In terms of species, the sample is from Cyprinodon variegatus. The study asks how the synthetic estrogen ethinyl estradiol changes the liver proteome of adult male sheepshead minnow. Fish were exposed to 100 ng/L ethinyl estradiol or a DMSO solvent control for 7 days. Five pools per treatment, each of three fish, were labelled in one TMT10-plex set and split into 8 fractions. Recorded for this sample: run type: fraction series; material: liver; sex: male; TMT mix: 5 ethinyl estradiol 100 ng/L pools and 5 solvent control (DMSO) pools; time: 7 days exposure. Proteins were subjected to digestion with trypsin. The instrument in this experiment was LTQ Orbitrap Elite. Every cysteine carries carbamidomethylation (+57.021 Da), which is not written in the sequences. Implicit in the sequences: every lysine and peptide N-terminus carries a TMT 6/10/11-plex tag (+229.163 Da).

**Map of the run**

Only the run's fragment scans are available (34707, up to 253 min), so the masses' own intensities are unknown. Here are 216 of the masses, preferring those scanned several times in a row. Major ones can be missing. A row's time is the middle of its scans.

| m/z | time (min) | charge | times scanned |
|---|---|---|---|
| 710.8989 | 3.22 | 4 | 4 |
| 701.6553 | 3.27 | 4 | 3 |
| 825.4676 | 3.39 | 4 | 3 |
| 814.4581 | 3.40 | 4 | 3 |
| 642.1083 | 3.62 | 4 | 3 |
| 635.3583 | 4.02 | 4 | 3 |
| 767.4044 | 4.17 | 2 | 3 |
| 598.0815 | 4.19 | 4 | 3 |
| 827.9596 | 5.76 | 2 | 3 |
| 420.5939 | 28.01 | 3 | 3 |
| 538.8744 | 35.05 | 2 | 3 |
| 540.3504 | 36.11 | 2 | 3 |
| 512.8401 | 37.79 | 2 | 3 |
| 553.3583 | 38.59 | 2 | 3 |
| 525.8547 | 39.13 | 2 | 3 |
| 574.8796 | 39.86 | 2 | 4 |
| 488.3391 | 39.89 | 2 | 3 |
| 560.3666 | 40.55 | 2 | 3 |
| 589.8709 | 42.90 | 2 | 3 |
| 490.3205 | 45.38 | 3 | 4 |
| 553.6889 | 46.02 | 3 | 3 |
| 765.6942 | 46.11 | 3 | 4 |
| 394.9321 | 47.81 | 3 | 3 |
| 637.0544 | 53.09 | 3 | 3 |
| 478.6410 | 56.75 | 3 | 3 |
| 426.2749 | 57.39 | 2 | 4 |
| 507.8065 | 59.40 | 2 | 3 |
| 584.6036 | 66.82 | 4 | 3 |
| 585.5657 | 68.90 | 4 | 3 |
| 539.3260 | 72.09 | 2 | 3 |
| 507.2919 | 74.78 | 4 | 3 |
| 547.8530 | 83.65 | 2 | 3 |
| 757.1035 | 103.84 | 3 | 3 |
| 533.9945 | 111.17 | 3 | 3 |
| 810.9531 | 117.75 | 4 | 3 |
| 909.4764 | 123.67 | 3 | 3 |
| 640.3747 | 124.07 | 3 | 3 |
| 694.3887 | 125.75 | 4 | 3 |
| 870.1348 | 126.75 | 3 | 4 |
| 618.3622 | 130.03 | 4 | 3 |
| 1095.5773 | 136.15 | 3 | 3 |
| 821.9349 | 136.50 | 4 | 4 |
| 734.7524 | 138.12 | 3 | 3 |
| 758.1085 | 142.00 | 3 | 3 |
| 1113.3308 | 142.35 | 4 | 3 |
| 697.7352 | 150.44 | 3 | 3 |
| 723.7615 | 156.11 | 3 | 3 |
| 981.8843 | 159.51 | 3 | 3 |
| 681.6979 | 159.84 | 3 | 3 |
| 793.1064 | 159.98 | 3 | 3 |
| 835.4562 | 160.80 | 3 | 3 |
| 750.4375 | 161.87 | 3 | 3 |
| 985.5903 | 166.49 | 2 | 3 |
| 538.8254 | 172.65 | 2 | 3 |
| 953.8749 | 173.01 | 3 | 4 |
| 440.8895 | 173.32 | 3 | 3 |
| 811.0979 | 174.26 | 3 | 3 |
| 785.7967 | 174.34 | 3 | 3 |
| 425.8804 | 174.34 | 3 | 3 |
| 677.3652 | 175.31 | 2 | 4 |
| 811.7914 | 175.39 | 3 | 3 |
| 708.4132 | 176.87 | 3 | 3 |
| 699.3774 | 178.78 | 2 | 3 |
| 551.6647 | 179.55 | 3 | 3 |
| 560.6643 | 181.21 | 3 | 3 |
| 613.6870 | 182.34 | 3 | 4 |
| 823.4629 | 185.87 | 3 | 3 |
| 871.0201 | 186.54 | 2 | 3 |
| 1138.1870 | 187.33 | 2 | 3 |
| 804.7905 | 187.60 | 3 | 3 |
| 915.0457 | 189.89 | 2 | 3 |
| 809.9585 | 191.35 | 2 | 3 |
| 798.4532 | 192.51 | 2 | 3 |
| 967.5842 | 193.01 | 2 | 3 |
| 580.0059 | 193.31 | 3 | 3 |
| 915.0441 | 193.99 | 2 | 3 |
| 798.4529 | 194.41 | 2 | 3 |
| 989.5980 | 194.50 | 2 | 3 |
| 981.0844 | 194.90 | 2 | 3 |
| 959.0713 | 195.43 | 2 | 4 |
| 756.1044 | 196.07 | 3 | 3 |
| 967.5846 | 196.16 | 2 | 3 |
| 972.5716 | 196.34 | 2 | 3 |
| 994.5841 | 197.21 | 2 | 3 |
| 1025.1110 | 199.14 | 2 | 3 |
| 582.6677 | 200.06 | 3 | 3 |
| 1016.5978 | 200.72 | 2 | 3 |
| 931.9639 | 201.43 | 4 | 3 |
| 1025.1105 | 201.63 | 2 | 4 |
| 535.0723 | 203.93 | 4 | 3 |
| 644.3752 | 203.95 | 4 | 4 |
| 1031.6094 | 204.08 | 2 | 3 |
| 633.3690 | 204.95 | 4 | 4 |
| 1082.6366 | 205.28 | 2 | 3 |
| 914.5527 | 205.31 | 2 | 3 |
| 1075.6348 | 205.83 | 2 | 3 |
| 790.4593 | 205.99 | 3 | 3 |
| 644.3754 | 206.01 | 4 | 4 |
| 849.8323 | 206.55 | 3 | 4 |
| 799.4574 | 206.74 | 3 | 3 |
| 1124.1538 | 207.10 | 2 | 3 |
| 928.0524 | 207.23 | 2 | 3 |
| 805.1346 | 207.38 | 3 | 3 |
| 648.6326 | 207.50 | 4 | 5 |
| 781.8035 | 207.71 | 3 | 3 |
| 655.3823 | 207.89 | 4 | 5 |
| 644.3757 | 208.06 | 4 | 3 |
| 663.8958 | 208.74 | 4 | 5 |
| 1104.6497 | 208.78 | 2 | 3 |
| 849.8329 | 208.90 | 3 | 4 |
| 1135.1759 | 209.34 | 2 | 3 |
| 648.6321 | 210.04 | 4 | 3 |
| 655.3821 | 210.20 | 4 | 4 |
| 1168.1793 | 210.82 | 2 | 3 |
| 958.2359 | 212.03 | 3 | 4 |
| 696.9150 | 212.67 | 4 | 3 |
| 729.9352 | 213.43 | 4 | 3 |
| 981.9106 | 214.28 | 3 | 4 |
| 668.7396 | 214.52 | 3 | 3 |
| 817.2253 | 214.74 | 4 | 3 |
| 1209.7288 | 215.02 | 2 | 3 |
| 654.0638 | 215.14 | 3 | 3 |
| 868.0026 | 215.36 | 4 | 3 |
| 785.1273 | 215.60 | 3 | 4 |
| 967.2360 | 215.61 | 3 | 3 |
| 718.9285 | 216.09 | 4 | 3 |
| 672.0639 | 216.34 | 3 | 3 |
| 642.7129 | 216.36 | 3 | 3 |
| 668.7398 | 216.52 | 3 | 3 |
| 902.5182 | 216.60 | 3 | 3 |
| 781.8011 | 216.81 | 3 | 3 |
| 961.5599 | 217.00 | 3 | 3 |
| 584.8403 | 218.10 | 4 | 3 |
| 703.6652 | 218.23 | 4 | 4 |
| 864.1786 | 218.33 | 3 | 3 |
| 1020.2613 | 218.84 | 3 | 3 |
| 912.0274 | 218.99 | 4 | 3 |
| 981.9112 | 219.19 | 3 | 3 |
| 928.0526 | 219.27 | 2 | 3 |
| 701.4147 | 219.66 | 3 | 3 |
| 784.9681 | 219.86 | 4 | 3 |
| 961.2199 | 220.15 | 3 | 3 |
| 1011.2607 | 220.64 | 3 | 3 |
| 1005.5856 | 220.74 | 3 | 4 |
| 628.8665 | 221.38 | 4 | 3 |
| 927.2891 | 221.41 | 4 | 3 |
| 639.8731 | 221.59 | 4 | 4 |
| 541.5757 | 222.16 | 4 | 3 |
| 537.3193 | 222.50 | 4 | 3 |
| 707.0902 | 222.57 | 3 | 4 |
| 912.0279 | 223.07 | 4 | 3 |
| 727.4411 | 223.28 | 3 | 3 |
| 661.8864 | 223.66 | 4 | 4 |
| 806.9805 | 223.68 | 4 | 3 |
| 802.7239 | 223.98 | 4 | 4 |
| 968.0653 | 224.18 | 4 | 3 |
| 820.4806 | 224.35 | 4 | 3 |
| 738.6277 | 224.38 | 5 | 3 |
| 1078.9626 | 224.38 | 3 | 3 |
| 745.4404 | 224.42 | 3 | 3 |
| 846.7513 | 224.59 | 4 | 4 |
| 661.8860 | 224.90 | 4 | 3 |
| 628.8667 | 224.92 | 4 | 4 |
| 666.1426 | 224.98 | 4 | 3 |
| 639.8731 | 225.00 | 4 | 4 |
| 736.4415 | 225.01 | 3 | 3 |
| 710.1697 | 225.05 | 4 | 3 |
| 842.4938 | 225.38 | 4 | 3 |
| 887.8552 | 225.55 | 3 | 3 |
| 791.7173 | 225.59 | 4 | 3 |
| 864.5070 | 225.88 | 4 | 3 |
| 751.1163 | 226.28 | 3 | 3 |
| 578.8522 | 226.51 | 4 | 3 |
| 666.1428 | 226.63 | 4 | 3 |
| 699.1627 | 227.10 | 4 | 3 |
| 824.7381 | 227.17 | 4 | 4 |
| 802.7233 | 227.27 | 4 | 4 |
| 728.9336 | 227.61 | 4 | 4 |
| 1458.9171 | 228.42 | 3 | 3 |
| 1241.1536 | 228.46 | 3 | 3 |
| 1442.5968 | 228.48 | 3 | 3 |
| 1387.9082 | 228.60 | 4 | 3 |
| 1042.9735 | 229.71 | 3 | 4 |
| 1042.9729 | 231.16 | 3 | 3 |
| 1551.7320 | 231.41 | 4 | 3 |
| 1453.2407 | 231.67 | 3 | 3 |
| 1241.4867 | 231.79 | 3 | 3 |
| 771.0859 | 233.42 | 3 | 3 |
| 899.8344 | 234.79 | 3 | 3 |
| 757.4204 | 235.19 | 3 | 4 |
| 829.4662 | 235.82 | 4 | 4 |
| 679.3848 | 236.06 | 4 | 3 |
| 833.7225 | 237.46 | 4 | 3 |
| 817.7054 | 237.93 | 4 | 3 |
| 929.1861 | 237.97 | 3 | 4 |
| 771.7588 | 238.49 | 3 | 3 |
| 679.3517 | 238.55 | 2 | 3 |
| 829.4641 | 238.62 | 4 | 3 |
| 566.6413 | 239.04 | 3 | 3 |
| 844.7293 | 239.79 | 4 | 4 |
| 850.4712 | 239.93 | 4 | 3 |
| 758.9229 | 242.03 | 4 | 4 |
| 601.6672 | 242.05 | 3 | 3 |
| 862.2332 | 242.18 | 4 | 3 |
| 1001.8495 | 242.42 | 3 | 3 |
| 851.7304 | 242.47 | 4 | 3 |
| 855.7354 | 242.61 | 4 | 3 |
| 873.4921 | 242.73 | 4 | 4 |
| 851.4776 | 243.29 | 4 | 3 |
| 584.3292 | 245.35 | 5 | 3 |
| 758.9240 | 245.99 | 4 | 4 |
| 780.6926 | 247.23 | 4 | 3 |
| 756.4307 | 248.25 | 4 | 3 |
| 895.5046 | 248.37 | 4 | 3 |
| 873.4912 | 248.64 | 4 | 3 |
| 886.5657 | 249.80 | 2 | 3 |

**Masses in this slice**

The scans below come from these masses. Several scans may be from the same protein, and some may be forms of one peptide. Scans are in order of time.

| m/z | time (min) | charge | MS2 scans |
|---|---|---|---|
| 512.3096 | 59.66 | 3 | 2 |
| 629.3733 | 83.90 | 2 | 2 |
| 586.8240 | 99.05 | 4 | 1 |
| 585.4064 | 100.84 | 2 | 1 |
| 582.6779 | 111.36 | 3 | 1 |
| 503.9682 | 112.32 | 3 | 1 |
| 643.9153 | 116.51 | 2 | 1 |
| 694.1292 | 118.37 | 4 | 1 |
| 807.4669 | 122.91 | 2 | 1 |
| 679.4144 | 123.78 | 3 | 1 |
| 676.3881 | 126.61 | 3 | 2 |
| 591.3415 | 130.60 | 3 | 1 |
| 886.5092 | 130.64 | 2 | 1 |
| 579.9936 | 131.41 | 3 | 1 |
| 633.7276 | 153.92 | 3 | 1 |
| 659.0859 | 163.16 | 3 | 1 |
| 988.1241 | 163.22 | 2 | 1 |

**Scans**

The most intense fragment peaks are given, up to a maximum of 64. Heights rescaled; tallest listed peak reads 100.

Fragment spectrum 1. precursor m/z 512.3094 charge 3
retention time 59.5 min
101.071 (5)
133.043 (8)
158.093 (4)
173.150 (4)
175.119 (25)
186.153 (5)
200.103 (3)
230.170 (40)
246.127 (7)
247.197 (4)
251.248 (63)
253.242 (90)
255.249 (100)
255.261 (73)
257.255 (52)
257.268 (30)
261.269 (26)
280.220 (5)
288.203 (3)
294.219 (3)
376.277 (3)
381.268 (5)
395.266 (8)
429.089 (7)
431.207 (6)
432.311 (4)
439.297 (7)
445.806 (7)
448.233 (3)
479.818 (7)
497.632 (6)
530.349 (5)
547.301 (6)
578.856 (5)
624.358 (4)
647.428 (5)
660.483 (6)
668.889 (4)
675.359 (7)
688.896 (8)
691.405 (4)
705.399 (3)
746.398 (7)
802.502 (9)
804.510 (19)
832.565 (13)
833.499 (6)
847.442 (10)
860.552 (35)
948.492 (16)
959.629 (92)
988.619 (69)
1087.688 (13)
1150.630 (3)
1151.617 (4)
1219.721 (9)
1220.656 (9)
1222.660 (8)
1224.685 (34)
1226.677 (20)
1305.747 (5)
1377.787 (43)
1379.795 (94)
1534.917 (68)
Candidate sequences:
#1 KTTAQVCLR (very strong)
Matched peaks: 988.62 b5 | 1534.92 precursor | 230.17 whole tag | 860.55 b4 | 175.12 y1 | 948.49 y8 | 1087.69 b6 | 832.57 a4 | 847.44 y7 | 395.27 b3++ | 133.04 C(cam) immonium | 675.36 y5 | 746.40 y6 | 660.48 a2 | 547.30 y4 | 431.21 y3-NH3 | 101.07 Q immonium | 158.09 y1-NH3 | 624.36 b7++ | 294.22 b1++ | 448.23 y3 | 288.20 y2

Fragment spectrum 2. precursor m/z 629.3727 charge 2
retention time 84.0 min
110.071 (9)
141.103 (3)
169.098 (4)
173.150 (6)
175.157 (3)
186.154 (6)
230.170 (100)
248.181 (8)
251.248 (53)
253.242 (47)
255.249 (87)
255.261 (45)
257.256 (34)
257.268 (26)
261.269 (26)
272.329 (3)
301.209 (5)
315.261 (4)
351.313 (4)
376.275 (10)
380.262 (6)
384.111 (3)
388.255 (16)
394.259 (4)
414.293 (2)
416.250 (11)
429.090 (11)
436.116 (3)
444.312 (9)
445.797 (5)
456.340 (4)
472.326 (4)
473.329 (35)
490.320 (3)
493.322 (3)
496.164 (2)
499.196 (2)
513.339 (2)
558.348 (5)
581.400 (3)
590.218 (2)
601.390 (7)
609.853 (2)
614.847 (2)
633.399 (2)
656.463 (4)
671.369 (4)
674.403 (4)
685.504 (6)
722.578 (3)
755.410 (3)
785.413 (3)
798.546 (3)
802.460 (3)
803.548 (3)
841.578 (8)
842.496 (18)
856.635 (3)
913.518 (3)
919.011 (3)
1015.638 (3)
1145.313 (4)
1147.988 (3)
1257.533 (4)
Candidate sequences:
#1 WPASNPK (moderate)
Matched peaks: 230.17 whole tag | 473.33 y2 | 842.50 y6 | 388.26 a1 | 416.25 b1 | 376.28 y1 | 674.40 y4 | 671.37 b4 | 785.41 b5

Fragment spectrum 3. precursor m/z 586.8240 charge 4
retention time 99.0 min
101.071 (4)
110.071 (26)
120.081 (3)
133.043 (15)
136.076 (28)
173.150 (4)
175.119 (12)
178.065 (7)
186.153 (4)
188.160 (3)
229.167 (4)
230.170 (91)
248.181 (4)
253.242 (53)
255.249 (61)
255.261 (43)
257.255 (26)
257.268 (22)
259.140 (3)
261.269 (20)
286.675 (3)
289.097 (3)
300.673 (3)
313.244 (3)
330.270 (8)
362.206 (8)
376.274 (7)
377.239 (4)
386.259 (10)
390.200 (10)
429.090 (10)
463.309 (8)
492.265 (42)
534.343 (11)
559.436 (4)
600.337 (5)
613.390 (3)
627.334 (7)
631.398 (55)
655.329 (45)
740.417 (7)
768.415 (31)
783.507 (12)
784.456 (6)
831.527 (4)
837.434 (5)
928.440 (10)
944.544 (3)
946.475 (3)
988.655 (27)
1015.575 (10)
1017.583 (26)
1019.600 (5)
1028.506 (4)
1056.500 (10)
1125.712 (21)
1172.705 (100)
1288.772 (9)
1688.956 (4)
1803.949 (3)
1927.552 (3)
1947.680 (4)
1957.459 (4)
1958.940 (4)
Candidate sequences:
#1 FDYLCQYHKPASK (very strong)
Matched peaks: 230.17 whole tag | 631.40 y4 | 655.33 b3 | 492.27 b2 | 768.42 b4 | 136.08 Y immonium | 988.66 y5 | 110.07 H immonium | 1125.71 y6 | 133.04 C(cam) immonium | 534.34 y3 | 1056.50 b6 | 928.44 b5 | 1288.77 y7 | 463.31 y2 | 376.27 y1 | 740.42 a4 | 627.33 a3 | 101.07 Q immonium | 1028.51 a6 | 377.24 b1 | 613.39 y4-H2O | 120.08 F immonium

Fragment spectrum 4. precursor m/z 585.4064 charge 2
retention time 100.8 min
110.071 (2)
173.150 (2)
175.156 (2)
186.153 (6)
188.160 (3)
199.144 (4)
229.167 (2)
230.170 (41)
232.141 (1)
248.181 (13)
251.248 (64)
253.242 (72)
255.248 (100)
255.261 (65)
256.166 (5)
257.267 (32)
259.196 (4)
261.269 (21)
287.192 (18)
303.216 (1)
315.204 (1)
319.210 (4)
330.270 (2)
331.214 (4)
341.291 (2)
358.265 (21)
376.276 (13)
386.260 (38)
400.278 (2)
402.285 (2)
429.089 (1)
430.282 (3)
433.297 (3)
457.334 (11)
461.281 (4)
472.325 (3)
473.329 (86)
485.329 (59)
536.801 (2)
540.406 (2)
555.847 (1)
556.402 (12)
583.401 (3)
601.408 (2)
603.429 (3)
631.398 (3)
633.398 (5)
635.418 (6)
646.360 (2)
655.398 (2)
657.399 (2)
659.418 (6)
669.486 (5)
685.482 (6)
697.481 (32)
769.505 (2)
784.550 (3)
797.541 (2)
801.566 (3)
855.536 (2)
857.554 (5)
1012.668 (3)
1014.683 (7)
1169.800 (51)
Candidate sequences:
#1 GVVVIPK (strong)
Matched peaks: 473.33 y2 | 485.33 b3 | 1169.80 precursor | 230.17 whole tag | 386.26 b2 | 697.48 b5 | 358.27 a2 | 287.19 b1 | 376.28 y1 | 457.33 a3 | 685.48 y4 | 669.49 a5 | 259.20 a1 | 784.55 y5

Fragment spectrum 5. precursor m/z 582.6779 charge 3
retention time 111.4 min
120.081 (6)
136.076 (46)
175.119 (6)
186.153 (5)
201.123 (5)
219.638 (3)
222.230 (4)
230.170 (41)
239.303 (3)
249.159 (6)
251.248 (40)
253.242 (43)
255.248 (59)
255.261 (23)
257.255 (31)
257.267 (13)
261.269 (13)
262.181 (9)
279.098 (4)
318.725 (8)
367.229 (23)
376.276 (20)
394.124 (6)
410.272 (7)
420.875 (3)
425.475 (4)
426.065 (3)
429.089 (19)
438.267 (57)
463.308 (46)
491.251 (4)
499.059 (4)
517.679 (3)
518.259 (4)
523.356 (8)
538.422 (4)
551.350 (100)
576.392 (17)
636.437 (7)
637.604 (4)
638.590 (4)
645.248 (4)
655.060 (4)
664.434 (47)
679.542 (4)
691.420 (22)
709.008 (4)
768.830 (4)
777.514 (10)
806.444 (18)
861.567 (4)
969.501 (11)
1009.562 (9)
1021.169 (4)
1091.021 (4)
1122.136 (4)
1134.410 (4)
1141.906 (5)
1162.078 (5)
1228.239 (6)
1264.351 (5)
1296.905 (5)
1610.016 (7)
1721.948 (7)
Candidate sequences:
#1 HALIIYDDLSK (very strong)
Matched peaks: 551.35 b3 | 438.27 b2 | 664.43 b4 | 136.08 Y immonium | 463.31 y2 | 230.17 whole tag | 367.23 b1 | 691.42 y4 | 376.28 y1 | 806.44 y5 | 576.39 y3 | 969.50 y6 | 777.51 b5 | 523.36 a3 | 410.27 a2 | 636.44 a4 | 394.12 int(YDD) | 201.12 int(LS) | 279.10 int(YD) | 219.64 b2++

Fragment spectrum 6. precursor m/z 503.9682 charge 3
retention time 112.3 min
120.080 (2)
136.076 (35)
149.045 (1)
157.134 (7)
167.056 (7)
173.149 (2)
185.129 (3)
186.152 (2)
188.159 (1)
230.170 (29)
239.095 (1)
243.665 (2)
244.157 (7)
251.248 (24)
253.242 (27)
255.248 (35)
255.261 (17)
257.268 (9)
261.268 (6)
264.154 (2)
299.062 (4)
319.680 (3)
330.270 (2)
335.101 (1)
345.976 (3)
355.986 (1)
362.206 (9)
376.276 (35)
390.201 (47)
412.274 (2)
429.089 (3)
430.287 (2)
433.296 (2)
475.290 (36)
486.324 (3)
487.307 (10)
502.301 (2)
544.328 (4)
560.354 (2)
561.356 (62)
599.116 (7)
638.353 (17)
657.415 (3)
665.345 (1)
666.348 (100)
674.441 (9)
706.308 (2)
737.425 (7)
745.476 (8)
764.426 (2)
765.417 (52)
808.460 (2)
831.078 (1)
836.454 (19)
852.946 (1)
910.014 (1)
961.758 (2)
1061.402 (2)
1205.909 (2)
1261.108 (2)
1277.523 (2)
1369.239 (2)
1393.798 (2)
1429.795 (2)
Candidate sequences:
#1 CIYVAIGQK (very strong)
Matched peaks: 666.35 b3 | 561.36 y3 | 765.42 b4 | 390.20 b1 | 475.29 a2 | 376.28 y1 | 136.08 Y immonium | 230.17 whole tag | 836.45 b5 | 638.35 a3 | 487.31 y2-NH3 | 674.44 y4 | 362.21 a1 | 745.48 y5 | 157.13 int(AI-CO) | 737.43 a4 | 244.16 y2-NH3++ | 544.33 y3-NH3 | 486.32 y2-H2O | 185.13 int(AI) | 657.42 y4-NH3 | 808.46 a5

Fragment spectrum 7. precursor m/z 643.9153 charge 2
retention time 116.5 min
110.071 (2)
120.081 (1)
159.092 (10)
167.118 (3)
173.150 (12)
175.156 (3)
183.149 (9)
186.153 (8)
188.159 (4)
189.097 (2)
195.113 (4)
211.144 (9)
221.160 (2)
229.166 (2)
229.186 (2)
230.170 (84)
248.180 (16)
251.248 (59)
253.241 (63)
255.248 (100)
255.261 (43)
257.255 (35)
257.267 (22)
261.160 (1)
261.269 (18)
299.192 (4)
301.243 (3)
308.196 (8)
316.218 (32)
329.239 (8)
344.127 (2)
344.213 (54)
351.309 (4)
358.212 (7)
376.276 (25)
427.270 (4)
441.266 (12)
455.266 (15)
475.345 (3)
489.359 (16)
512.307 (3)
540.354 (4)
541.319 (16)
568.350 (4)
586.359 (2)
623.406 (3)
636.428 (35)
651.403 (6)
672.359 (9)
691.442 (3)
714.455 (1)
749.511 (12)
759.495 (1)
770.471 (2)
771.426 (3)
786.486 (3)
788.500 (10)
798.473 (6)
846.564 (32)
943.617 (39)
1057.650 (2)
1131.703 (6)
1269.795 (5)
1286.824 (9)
Candidate sequences:
#1 NPPIFLK (very strong)
Matched peaks: 230.17 whole tag | 344.21 b1 | 943.62 y6 | 636.43 y3 | 316.22 a1 | 846.56 y5 | 376.28 y1 | 489.36 y2 | 455.27 int(PPIF) | 441.27 b2 | 749.51 y4 | 1286.82 precursor | 308.20 int(PPI) | 358.21 int(PIF) | 798.47 b5 | 651.40 b4 | 568.35 int(PPIFL) | 623.41 a4 | 770.47 a5 | 120.08 F immonium

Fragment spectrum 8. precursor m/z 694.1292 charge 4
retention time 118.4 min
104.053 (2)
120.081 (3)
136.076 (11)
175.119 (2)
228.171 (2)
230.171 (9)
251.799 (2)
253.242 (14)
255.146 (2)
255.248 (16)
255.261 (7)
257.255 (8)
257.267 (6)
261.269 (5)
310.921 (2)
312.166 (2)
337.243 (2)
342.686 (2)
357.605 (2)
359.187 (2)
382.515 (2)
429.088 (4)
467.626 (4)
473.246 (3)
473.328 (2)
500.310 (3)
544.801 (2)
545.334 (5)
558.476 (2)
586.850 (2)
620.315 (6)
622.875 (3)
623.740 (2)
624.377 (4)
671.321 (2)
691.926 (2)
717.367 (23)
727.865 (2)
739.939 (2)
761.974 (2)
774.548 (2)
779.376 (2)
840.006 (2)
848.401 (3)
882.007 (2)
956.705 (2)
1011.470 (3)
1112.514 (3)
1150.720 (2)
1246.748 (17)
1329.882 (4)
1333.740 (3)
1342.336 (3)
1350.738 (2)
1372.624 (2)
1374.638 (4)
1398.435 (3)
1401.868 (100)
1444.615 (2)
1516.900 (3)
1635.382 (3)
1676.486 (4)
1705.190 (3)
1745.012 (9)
Candidate sequences:
#1 NKDKIDPYTYMPFGSGPR (very strong)
Matched peaks: 1401.87 b6 | 717.37 y7 | 136.08 Y immonium | 1745.01 b9-H2O | 230.17 whole tag | 620.32 y6 | 473.25 y5 | 1112.51 y10 | 500.31 b7+++ | 848.40 y8 | 1011.47 y9 | 120.08 F immonium | 882.01 b9++ | 255.15 y2-NH3 | 1372.62 y12 | 312.17 y3-NH3 | 104.05 M immonium | 175.12 y1 | 359.19 y7++

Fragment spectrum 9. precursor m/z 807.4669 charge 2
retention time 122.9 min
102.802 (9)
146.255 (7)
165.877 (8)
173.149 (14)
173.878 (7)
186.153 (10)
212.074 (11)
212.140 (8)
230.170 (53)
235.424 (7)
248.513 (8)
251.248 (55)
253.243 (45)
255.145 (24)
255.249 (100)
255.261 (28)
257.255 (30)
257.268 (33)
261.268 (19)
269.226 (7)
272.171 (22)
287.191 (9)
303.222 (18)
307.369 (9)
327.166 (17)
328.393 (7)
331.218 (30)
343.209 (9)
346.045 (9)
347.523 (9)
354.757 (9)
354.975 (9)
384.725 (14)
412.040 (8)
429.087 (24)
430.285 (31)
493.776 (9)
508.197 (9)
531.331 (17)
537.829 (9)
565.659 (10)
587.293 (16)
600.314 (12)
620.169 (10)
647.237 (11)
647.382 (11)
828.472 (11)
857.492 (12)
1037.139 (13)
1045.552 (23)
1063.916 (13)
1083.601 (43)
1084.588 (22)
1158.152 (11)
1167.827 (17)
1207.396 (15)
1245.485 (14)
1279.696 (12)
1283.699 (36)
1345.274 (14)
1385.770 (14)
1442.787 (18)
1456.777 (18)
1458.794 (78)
Candidate sequences:
#1 TVTPSAAMGIIAPR (very strong)
Matched peaks: 230.17 whole tag | 1083.60 y11 | 430.29 b2 | 331.22 b1 | 255.15 y2-NH3 | 1045.55 b9 | 272.17 y2 | 303.22 a1 | 327.17 int(PSAA) | 531.33 b3 | 857.49 b7 | 828.47 y8 | 343.21 y3 | 493.78 y10++

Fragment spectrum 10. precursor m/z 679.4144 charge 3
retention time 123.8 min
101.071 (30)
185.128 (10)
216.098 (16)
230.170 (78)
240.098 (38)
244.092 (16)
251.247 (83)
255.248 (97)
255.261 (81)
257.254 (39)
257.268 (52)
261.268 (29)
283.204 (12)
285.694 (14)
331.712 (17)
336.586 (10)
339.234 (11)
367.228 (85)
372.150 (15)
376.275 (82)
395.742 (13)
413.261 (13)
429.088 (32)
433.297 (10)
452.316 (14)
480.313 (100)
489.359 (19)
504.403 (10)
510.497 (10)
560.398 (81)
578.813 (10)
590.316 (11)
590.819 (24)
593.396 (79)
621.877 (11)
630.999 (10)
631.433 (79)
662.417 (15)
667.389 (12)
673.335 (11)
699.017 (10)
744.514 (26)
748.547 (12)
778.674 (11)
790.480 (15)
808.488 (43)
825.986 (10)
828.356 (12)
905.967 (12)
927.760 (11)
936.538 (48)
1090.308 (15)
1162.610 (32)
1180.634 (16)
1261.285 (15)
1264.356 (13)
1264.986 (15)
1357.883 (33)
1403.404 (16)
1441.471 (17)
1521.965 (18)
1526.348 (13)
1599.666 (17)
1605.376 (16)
Candidate sequences:
#1 HILSQQQDLLAAIK (very strong)
Matched peaks: 480.31 b2 | 367.23 b1 | 376.28 y1 | 560.40 y3 | 593.40 b3 | 631.43 y4 | 230.17 whole tag | 936.54 b6 | 808.49 b5 | 1162.61 b8-NH3 | 101.07 Q immonium | 744.51 y5 | 489.36 y2 | 331.71 b4-H2O++ | 216.10 int(SQ) | 244.09 int(QD) | 372.15 int(QQD) | 662.42 b4-H2O | 790.48 b5-H2O | 452.32 a2 | 395.74 b5-H2O++ | 339.23 a1 | 590.32 b8++ | 185.13 int(LA)

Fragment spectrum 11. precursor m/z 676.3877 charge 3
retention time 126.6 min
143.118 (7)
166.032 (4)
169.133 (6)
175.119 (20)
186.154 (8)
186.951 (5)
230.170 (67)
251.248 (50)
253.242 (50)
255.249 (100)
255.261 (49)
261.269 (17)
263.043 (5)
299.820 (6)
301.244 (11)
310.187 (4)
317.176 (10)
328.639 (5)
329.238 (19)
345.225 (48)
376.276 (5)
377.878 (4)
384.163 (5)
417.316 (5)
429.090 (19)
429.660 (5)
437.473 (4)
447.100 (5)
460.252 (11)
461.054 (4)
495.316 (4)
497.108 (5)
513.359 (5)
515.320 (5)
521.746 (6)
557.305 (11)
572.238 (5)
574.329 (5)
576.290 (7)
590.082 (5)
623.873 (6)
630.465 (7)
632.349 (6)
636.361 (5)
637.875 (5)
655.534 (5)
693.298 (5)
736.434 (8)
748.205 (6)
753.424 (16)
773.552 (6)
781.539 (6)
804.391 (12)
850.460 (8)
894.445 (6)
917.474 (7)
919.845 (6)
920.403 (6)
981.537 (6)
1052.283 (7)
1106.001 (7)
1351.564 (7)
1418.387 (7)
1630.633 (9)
Candidate sequences:
#1 VWECLKPVPN[+0.9840]GLR (very strong)
Matched peaks: 230.17 whole tag | 345.23 y3 | 175.12 y1 | 329.24 b1 | 753.42 y7 | 804.39 b4 | 301.24 a1 | 460.25 y4 | 557.31 y5 | 917.47 b5 | 637.88 b6++ | 515.32 b2

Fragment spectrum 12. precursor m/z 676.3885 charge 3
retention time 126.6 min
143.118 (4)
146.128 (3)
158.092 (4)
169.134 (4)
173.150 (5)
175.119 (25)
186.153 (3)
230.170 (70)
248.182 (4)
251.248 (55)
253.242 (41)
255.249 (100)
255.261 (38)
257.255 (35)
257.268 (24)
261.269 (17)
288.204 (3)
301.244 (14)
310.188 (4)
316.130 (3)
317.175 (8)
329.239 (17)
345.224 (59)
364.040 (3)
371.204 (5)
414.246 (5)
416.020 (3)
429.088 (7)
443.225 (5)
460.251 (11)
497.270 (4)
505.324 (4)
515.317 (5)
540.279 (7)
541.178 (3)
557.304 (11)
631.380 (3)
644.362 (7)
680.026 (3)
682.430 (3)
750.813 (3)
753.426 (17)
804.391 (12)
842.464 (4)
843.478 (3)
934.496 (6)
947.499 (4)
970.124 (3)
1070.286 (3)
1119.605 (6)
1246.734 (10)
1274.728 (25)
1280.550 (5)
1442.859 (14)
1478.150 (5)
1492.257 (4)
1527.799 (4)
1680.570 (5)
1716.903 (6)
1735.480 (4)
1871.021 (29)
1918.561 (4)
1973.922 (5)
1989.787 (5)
Same precursor as scan 11 and at about the same time. Recurring here: that scan's b1, b2, b4, y1, y3, y4, y5 and y7.
Candidate sequences:
#1 VWECLKPVPN[+0.9840]GLR (very strong)
Matched peaks: 230.17 whole tag | 345.22 y3 | 1274.73 b6 | 175.12 y1 | 753.43 y7 | 329.24 b1 | 301.24 a1 | 804.39 b4 | 460.25 y4 | 557.30 y5 | 1246.73 a6 | 644.36 b3 | 540.28 y5-NH3 | 515.32 b2 | 443.23 y4-NH3 | 158.09 y1-NH3 | 288.20 y2 | 631.38 int(CLK)

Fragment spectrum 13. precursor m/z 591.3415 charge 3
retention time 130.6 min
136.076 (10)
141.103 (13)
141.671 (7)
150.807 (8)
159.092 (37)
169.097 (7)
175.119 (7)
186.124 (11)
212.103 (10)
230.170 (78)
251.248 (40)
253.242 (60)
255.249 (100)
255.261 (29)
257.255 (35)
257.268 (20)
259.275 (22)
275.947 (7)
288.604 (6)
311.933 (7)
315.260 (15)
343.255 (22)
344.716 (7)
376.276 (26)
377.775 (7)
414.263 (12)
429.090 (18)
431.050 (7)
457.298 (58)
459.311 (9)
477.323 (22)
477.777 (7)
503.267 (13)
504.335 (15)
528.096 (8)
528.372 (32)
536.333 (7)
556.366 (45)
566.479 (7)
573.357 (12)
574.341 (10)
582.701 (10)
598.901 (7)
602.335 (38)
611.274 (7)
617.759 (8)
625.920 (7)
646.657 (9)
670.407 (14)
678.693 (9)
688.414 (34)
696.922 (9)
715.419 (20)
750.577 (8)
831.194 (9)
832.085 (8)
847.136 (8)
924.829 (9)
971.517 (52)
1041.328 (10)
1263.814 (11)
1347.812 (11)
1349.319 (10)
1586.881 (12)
Candidate sequences:
#1 INVWGGDLPNTK (very strong)
Matched peaks: 230.17 whole tag | 457.30 b2 | 971.52 b7 | 556.37 b3 | 159.09 W immonium | 688.41 y4 | 528.37 a3 | 376.28 y1 | 477.32 y2 | 343.26 b1 | 315.26 a1 | 670.41 y4-H2O | 573.36 y3-H2O | 574.34 y3-NH3 | 459.31 y2-H2O | 344.72 y4++

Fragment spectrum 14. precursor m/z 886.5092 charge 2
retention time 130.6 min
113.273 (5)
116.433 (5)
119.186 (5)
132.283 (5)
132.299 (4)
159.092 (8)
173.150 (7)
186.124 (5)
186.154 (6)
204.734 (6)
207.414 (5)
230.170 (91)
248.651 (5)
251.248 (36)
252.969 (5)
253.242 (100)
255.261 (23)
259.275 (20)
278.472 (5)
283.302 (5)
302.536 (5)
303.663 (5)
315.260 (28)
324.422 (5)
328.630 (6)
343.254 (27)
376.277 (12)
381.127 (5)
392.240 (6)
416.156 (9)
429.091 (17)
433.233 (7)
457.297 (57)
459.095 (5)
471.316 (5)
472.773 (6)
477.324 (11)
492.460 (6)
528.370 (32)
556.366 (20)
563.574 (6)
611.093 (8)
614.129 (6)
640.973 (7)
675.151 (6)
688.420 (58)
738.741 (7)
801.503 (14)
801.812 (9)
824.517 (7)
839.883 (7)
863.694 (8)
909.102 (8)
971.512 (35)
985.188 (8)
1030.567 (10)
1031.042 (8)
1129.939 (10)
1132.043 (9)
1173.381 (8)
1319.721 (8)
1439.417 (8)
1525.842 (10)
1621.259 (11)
The same neutral mass as scan 13, at another charge and at about the same time. Shared peaks include scan 13's b1, b2, b3, b7, y1, y2 and y4.
Candidate sequences:
#1 INVWGGDLPNTK (very strong)
Matched peaks: 230.17 whole tag | 688.42 y4 | 457.30 b2 | 971.51 b7 | 528.37 a3 | 315.26 a1 | 343.25 b1 | 556.37 b3 | 801.50 y5 | 376.28 y1 | 477.32 y2 | 1030.57 y8 | 416.16 int(WGGD) | 159.09 W immonium

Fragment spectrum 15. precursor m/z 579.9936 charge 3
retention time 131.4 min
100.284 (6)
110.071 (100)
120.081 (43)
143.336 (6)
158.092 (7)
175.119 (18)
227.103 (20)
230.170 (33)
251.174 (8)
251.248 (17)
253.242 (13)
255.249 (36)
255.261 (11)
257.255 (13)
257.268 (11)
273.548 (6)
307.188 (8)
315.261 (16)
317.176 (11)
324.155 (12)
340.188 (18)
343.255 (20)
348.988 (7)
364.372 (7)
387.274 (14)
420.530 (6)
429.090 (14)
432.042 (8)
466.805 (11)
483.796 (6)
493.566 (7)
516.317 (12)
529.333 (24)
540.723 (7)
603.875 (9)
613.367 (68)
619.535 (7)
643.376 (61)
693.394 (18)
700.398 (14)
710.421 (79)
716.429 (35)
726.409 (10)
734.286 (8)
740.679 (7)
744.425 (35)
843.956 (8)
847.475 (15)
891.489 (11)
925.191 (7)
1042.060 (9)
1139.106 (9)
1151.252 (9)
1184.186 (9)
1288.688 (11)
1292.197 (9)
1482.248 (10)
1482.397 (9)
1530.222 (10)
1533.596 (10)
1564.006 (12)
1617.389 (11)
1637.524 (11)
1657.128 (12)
Candidate sequences:
#1 LWNTFHPPELVR (very strong)
Matched peaks: 110.07 H immonium | 710.42 y6 | 613.37 y5 | 643.38 b3 | 120.08 F immonium | 744.43 b4 | 716.43 a4 | 230.17 whole tag | 529.33 b2 | 227.10 int(PE) | 343.26 b1 | 340.19 int(PEL) | 175.12 y1 | 693.39 y6-NH3 | 315.26 a1 | 847.48 y7 | 387.27 y3 | 516.32 y4 | 324.16 int(PPE) | 891.49 b5 | 726.41 b4-H2O | 307.19 y5++ | 158.09 y1-NH3

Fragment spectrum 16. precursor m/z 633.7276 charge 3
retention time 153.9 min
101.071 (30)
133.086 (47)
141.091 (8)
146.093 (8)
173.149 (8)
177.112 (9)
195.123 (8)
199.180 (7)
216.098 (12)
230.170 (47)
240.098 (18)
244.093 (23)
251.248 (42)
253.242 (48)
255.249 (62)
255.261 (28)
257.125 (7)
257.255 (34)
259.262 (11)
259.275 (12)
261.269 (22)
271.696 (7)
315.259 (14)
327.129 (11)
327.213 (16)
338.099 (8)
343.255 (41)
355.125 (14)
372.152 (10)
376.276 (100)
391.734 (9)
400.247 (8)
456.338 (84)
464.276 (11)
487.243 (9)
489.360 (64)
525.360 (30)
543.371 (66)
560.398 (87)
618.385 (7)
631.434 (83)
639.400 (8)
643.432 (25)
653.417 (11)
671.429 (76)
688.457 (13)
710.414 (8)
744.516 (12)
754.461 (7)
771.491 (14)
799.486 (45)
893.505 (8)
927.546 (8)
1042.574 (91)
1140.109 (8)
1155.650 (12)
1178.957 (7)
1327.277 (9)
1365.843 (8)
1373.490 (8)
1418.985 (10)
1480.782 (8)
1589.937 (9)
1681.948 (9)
Compared with scan 10, this peptide measures about 137.06 Da lighter. The peaks in common include that scan's y1, y2, y3, y4 and y5. Moved by the same mass: scan 10's b2 to 343.26 (b1 here), b3 to 456.34 (b2 here), b5 to 671.43 (b4 here), b6 to 799.49 (b5 here).
Candidate sequences:
#1 ILSQQQDLLAAIK (very strong)
Matched peaks: 376.28 y1 | 1042.57 b7 | 560.40 y3 | 456.34 b2 | 631.43 y4 | 671.43 b4 | 543.37 b3 | 489.36 y2 | 230.17 whole tag | 799.49 b5 | 343.26 b1 | 525.36 b3-H2O | 101.07 Q immonium | 643.43 a4 | 244.09 int(QD) | 771.49 a5 | 315.26 a1 | 1155.65 b8 | 216.10 int(SQ) | 744.52 y5 | 653.42 b4-H2O | 372.15 int(QQD) | 927.55 b6 | 257.13 int(QQ)

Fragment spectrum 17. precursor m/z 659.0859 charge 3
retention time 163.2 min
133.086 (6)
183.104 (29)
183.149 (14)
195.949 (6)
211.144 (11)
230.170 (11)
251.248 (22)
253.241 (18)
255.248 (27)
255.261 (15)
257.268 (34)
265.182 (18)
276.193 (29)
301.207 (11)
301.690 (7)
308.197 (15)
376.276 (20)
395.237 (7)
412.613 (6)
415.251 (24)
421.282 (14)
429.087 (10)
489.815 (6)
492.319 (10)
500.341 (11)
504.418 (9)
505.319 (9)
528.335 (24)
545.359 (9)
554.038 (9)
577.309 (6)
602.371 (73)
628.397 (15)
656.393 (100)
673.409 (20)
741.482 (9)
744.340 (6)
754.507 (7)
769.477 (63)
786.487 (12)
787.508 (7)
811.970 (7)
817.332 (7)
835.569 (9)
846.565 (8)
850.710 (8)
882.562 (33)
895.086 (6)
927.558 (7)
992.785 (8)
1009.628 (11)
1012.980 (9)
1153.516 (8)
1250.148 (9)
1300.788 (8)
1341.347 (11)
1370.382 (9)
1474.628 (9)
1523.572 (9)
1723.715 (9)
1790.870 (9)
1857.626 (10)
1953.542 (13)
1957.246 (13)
Candidate sequences:
#1 ANIQLLPPILAPEK (very strong)
Matched peaks: 656.39 b4 | 602.37 y3 | 769.48 b5 | 882.56 b6 | 528.34 b3 | 415.25 b2 | 673.41 y4 | 376.28 y1 | 628.40 a4 | 308.20 int(LPP) | 421.28 int(LLPP) | 183.15 int(LP-CO) | 786.49 y5 | 230.17 whole tag | 301.21 b1 | 500.34 a3 | 211.14 int(LP) | 492.32 int(PPILA) | 505.32 y2 | 741.48 a5 | 301.69 y3++ | 489.82 y7-H2O++

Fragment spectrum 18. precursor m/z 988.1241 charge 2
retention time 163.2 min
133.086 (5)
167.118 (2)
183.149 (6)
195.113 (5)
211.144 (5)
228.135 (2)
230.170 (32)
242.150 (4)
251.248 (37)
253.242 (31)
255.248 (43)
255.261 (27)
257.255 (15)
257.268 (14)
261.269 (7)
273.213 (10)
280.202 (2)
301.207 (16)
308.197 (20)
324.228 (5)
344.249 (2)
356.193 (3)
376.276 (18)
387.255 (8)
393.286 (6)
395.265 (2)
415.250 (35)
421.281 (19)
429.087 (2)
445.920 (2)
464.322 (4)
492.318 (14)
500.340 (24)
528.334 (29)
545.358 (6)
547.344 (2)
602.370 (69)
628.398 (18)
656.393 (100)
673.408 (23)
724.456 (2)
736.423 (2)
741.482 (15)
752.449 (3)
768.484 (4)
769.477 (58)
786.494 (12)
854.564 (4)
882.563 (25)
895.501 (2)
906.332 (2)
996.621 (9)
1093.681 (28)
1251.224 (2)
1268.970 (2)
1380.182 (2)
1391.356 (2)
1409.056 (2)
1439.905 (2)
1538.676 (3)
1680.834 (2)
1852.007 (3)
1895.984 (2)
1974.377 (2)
The same neutral mass as scan 17, in a different charge state and at about the same time. The peaks in common include that scan's b3, b4, b5, b6, y1, y3, y4 and y5.
Candidate sequences:
#1 ANIQLLPPILAPEK (very strong)
Matched peaks: 656.39 b4 | 602.37 y3 | 769.48 b5 | 415.25 b2 | 230.17 whole tag | 528.33 b3 | 1093.68 y8 | 882.56 b6 | 500.34 a3 | 673.41 y4 | 308.20 int(LPP) | 421.28 int(LLPP) | 628.40 a4 | 376.28 y1 | 301.21 b1 | 741.48 a5 | 492.32 int(PPILA) | 786.49 y5 | 273.21 a1 | 996.62 y7 | 387.26 a2 | 183.15 int(LP-CO) | 211.14 int(LP) | 195.11 int(PP) | 324.23 int(LLP) | 768.48 y5-H2O | 242.15 int(IQ) | 854.56 a6 | 356.19 int(NIQ) | 752.45 b5-NH3 | 724.46 y11++ | 395.27 int(PILA) | 167.12 int(PP-CO) | 547.34 y8++ | 228.14 int(NI)

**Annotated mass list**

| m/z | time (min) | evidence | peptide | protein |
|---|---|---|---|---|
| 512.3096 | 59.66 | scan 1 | KTTAQVCLR | Aldo-keto reductase family 1 member D1 (A0A3Q2CBN5) |
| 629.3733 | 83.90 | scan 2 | WPASNPK (uncertain) | Apoptotic chromatin condensation inducer 1b (A0A3Q2CRC6), if the peptide is right |
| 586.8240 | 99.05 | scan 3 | FDYLCQYHKPASK | OLA1 |
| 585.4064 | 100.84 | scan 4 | GVVVIPK | Aldo-keto reductase family 1 member D1 (A0A3Q2CBN5) |
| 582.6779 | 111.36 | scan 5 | HALIIYDDLSK | ATP synthase subunit alpha (A0A3Q2G3Z7) |
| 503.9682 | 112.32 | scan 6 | CIYVAIGQK | ATP synthase subunit alpha (A0A3Q2G3Z7) |
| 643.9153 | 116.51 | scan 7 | NPPIFLK | Fumarylacetoacetate hydrolase domain containing 2A (A0A3Q2FGK7) |
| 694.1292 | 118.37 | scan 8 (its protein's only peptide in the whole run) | NKDKIDPYTYMPFGSGPR | unspecific monooxygenase (A0A3Q2DIY1) (rests on one peptide) |
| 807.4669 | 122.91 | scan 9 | TVTPSAAMGIIAPR | StAR related lipid transfer domain containing 5 (A0A3Q2GLW4) |
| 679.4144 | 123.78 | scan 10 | HILSQQQDLLAAIK | ATP synthase subunit alpha (A0A3Q2G3Z7) |
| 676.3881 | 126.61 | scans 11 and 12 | VWECLKPVPN[+0.9840]GLR | StAR related lipid transfer domain containing 5 (A0A3Q2GLW4) |
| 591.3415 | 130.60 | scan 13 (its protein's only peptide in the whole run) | INVWGGDLPNTK | Ependymin-1-like (A0A3Q2G5J9) (rests on one peptide) |
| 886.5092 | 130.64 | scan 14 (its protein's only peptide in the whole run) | INVWGGDLPNTK | Ependymin-1-like (A0A3Q2G5J9) (rests on one peptide) |
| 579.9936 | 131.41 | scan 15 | LWNTFHPPELVR | Aldo-keto reductase family 1 member D1 (A0A3Q2CBN5) |
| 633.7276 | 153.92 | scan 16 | ILSQQQDLLAAIK | ATP synthase subunit alpha (A0A3Q2G3Z7) |
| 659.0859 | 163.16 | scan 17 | ANIQLLPPILAPEK | Fumarylacetoacetate hydrolase domain containing 2A (A0A3Q2FGK7) |
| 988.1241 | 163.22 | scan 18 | ANIQLLPPILAPEK | Fumarylacetoacetate hydrolase domain containing 2A (A0A3Q2FGK7) |

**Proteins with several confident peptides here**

- Scans 1, 4 and 15: 3 peptides of Aldo-keto reductase family 1 member D1 (A0A3Q2CBN5). These scans cover residues 88-99, 253-261 and 267-273 of its 326 residues.
- Scans 5, 6, 10 and 16: 4 peptides of ATP synthase subunit alpha (A0A3Q2G3Z7). These scans cover residues 243-251, 305-315 and 513-526 of its 551 residues.
- Scans 7, 17 and 18: 2 peptides of Fumarylacetoacetate hydrolase domain containing 2A (A0A3Q2FGK7). These scans cover residues 101-114 and 295-301 of its 321 residues.
- Scans 9, 11 and 12: 2 peptides of StAR related lipid transfer domain containing 5 (A0A3Q2GLW4). These scans cover residues 62-74 and 99-112 of its 212 residues.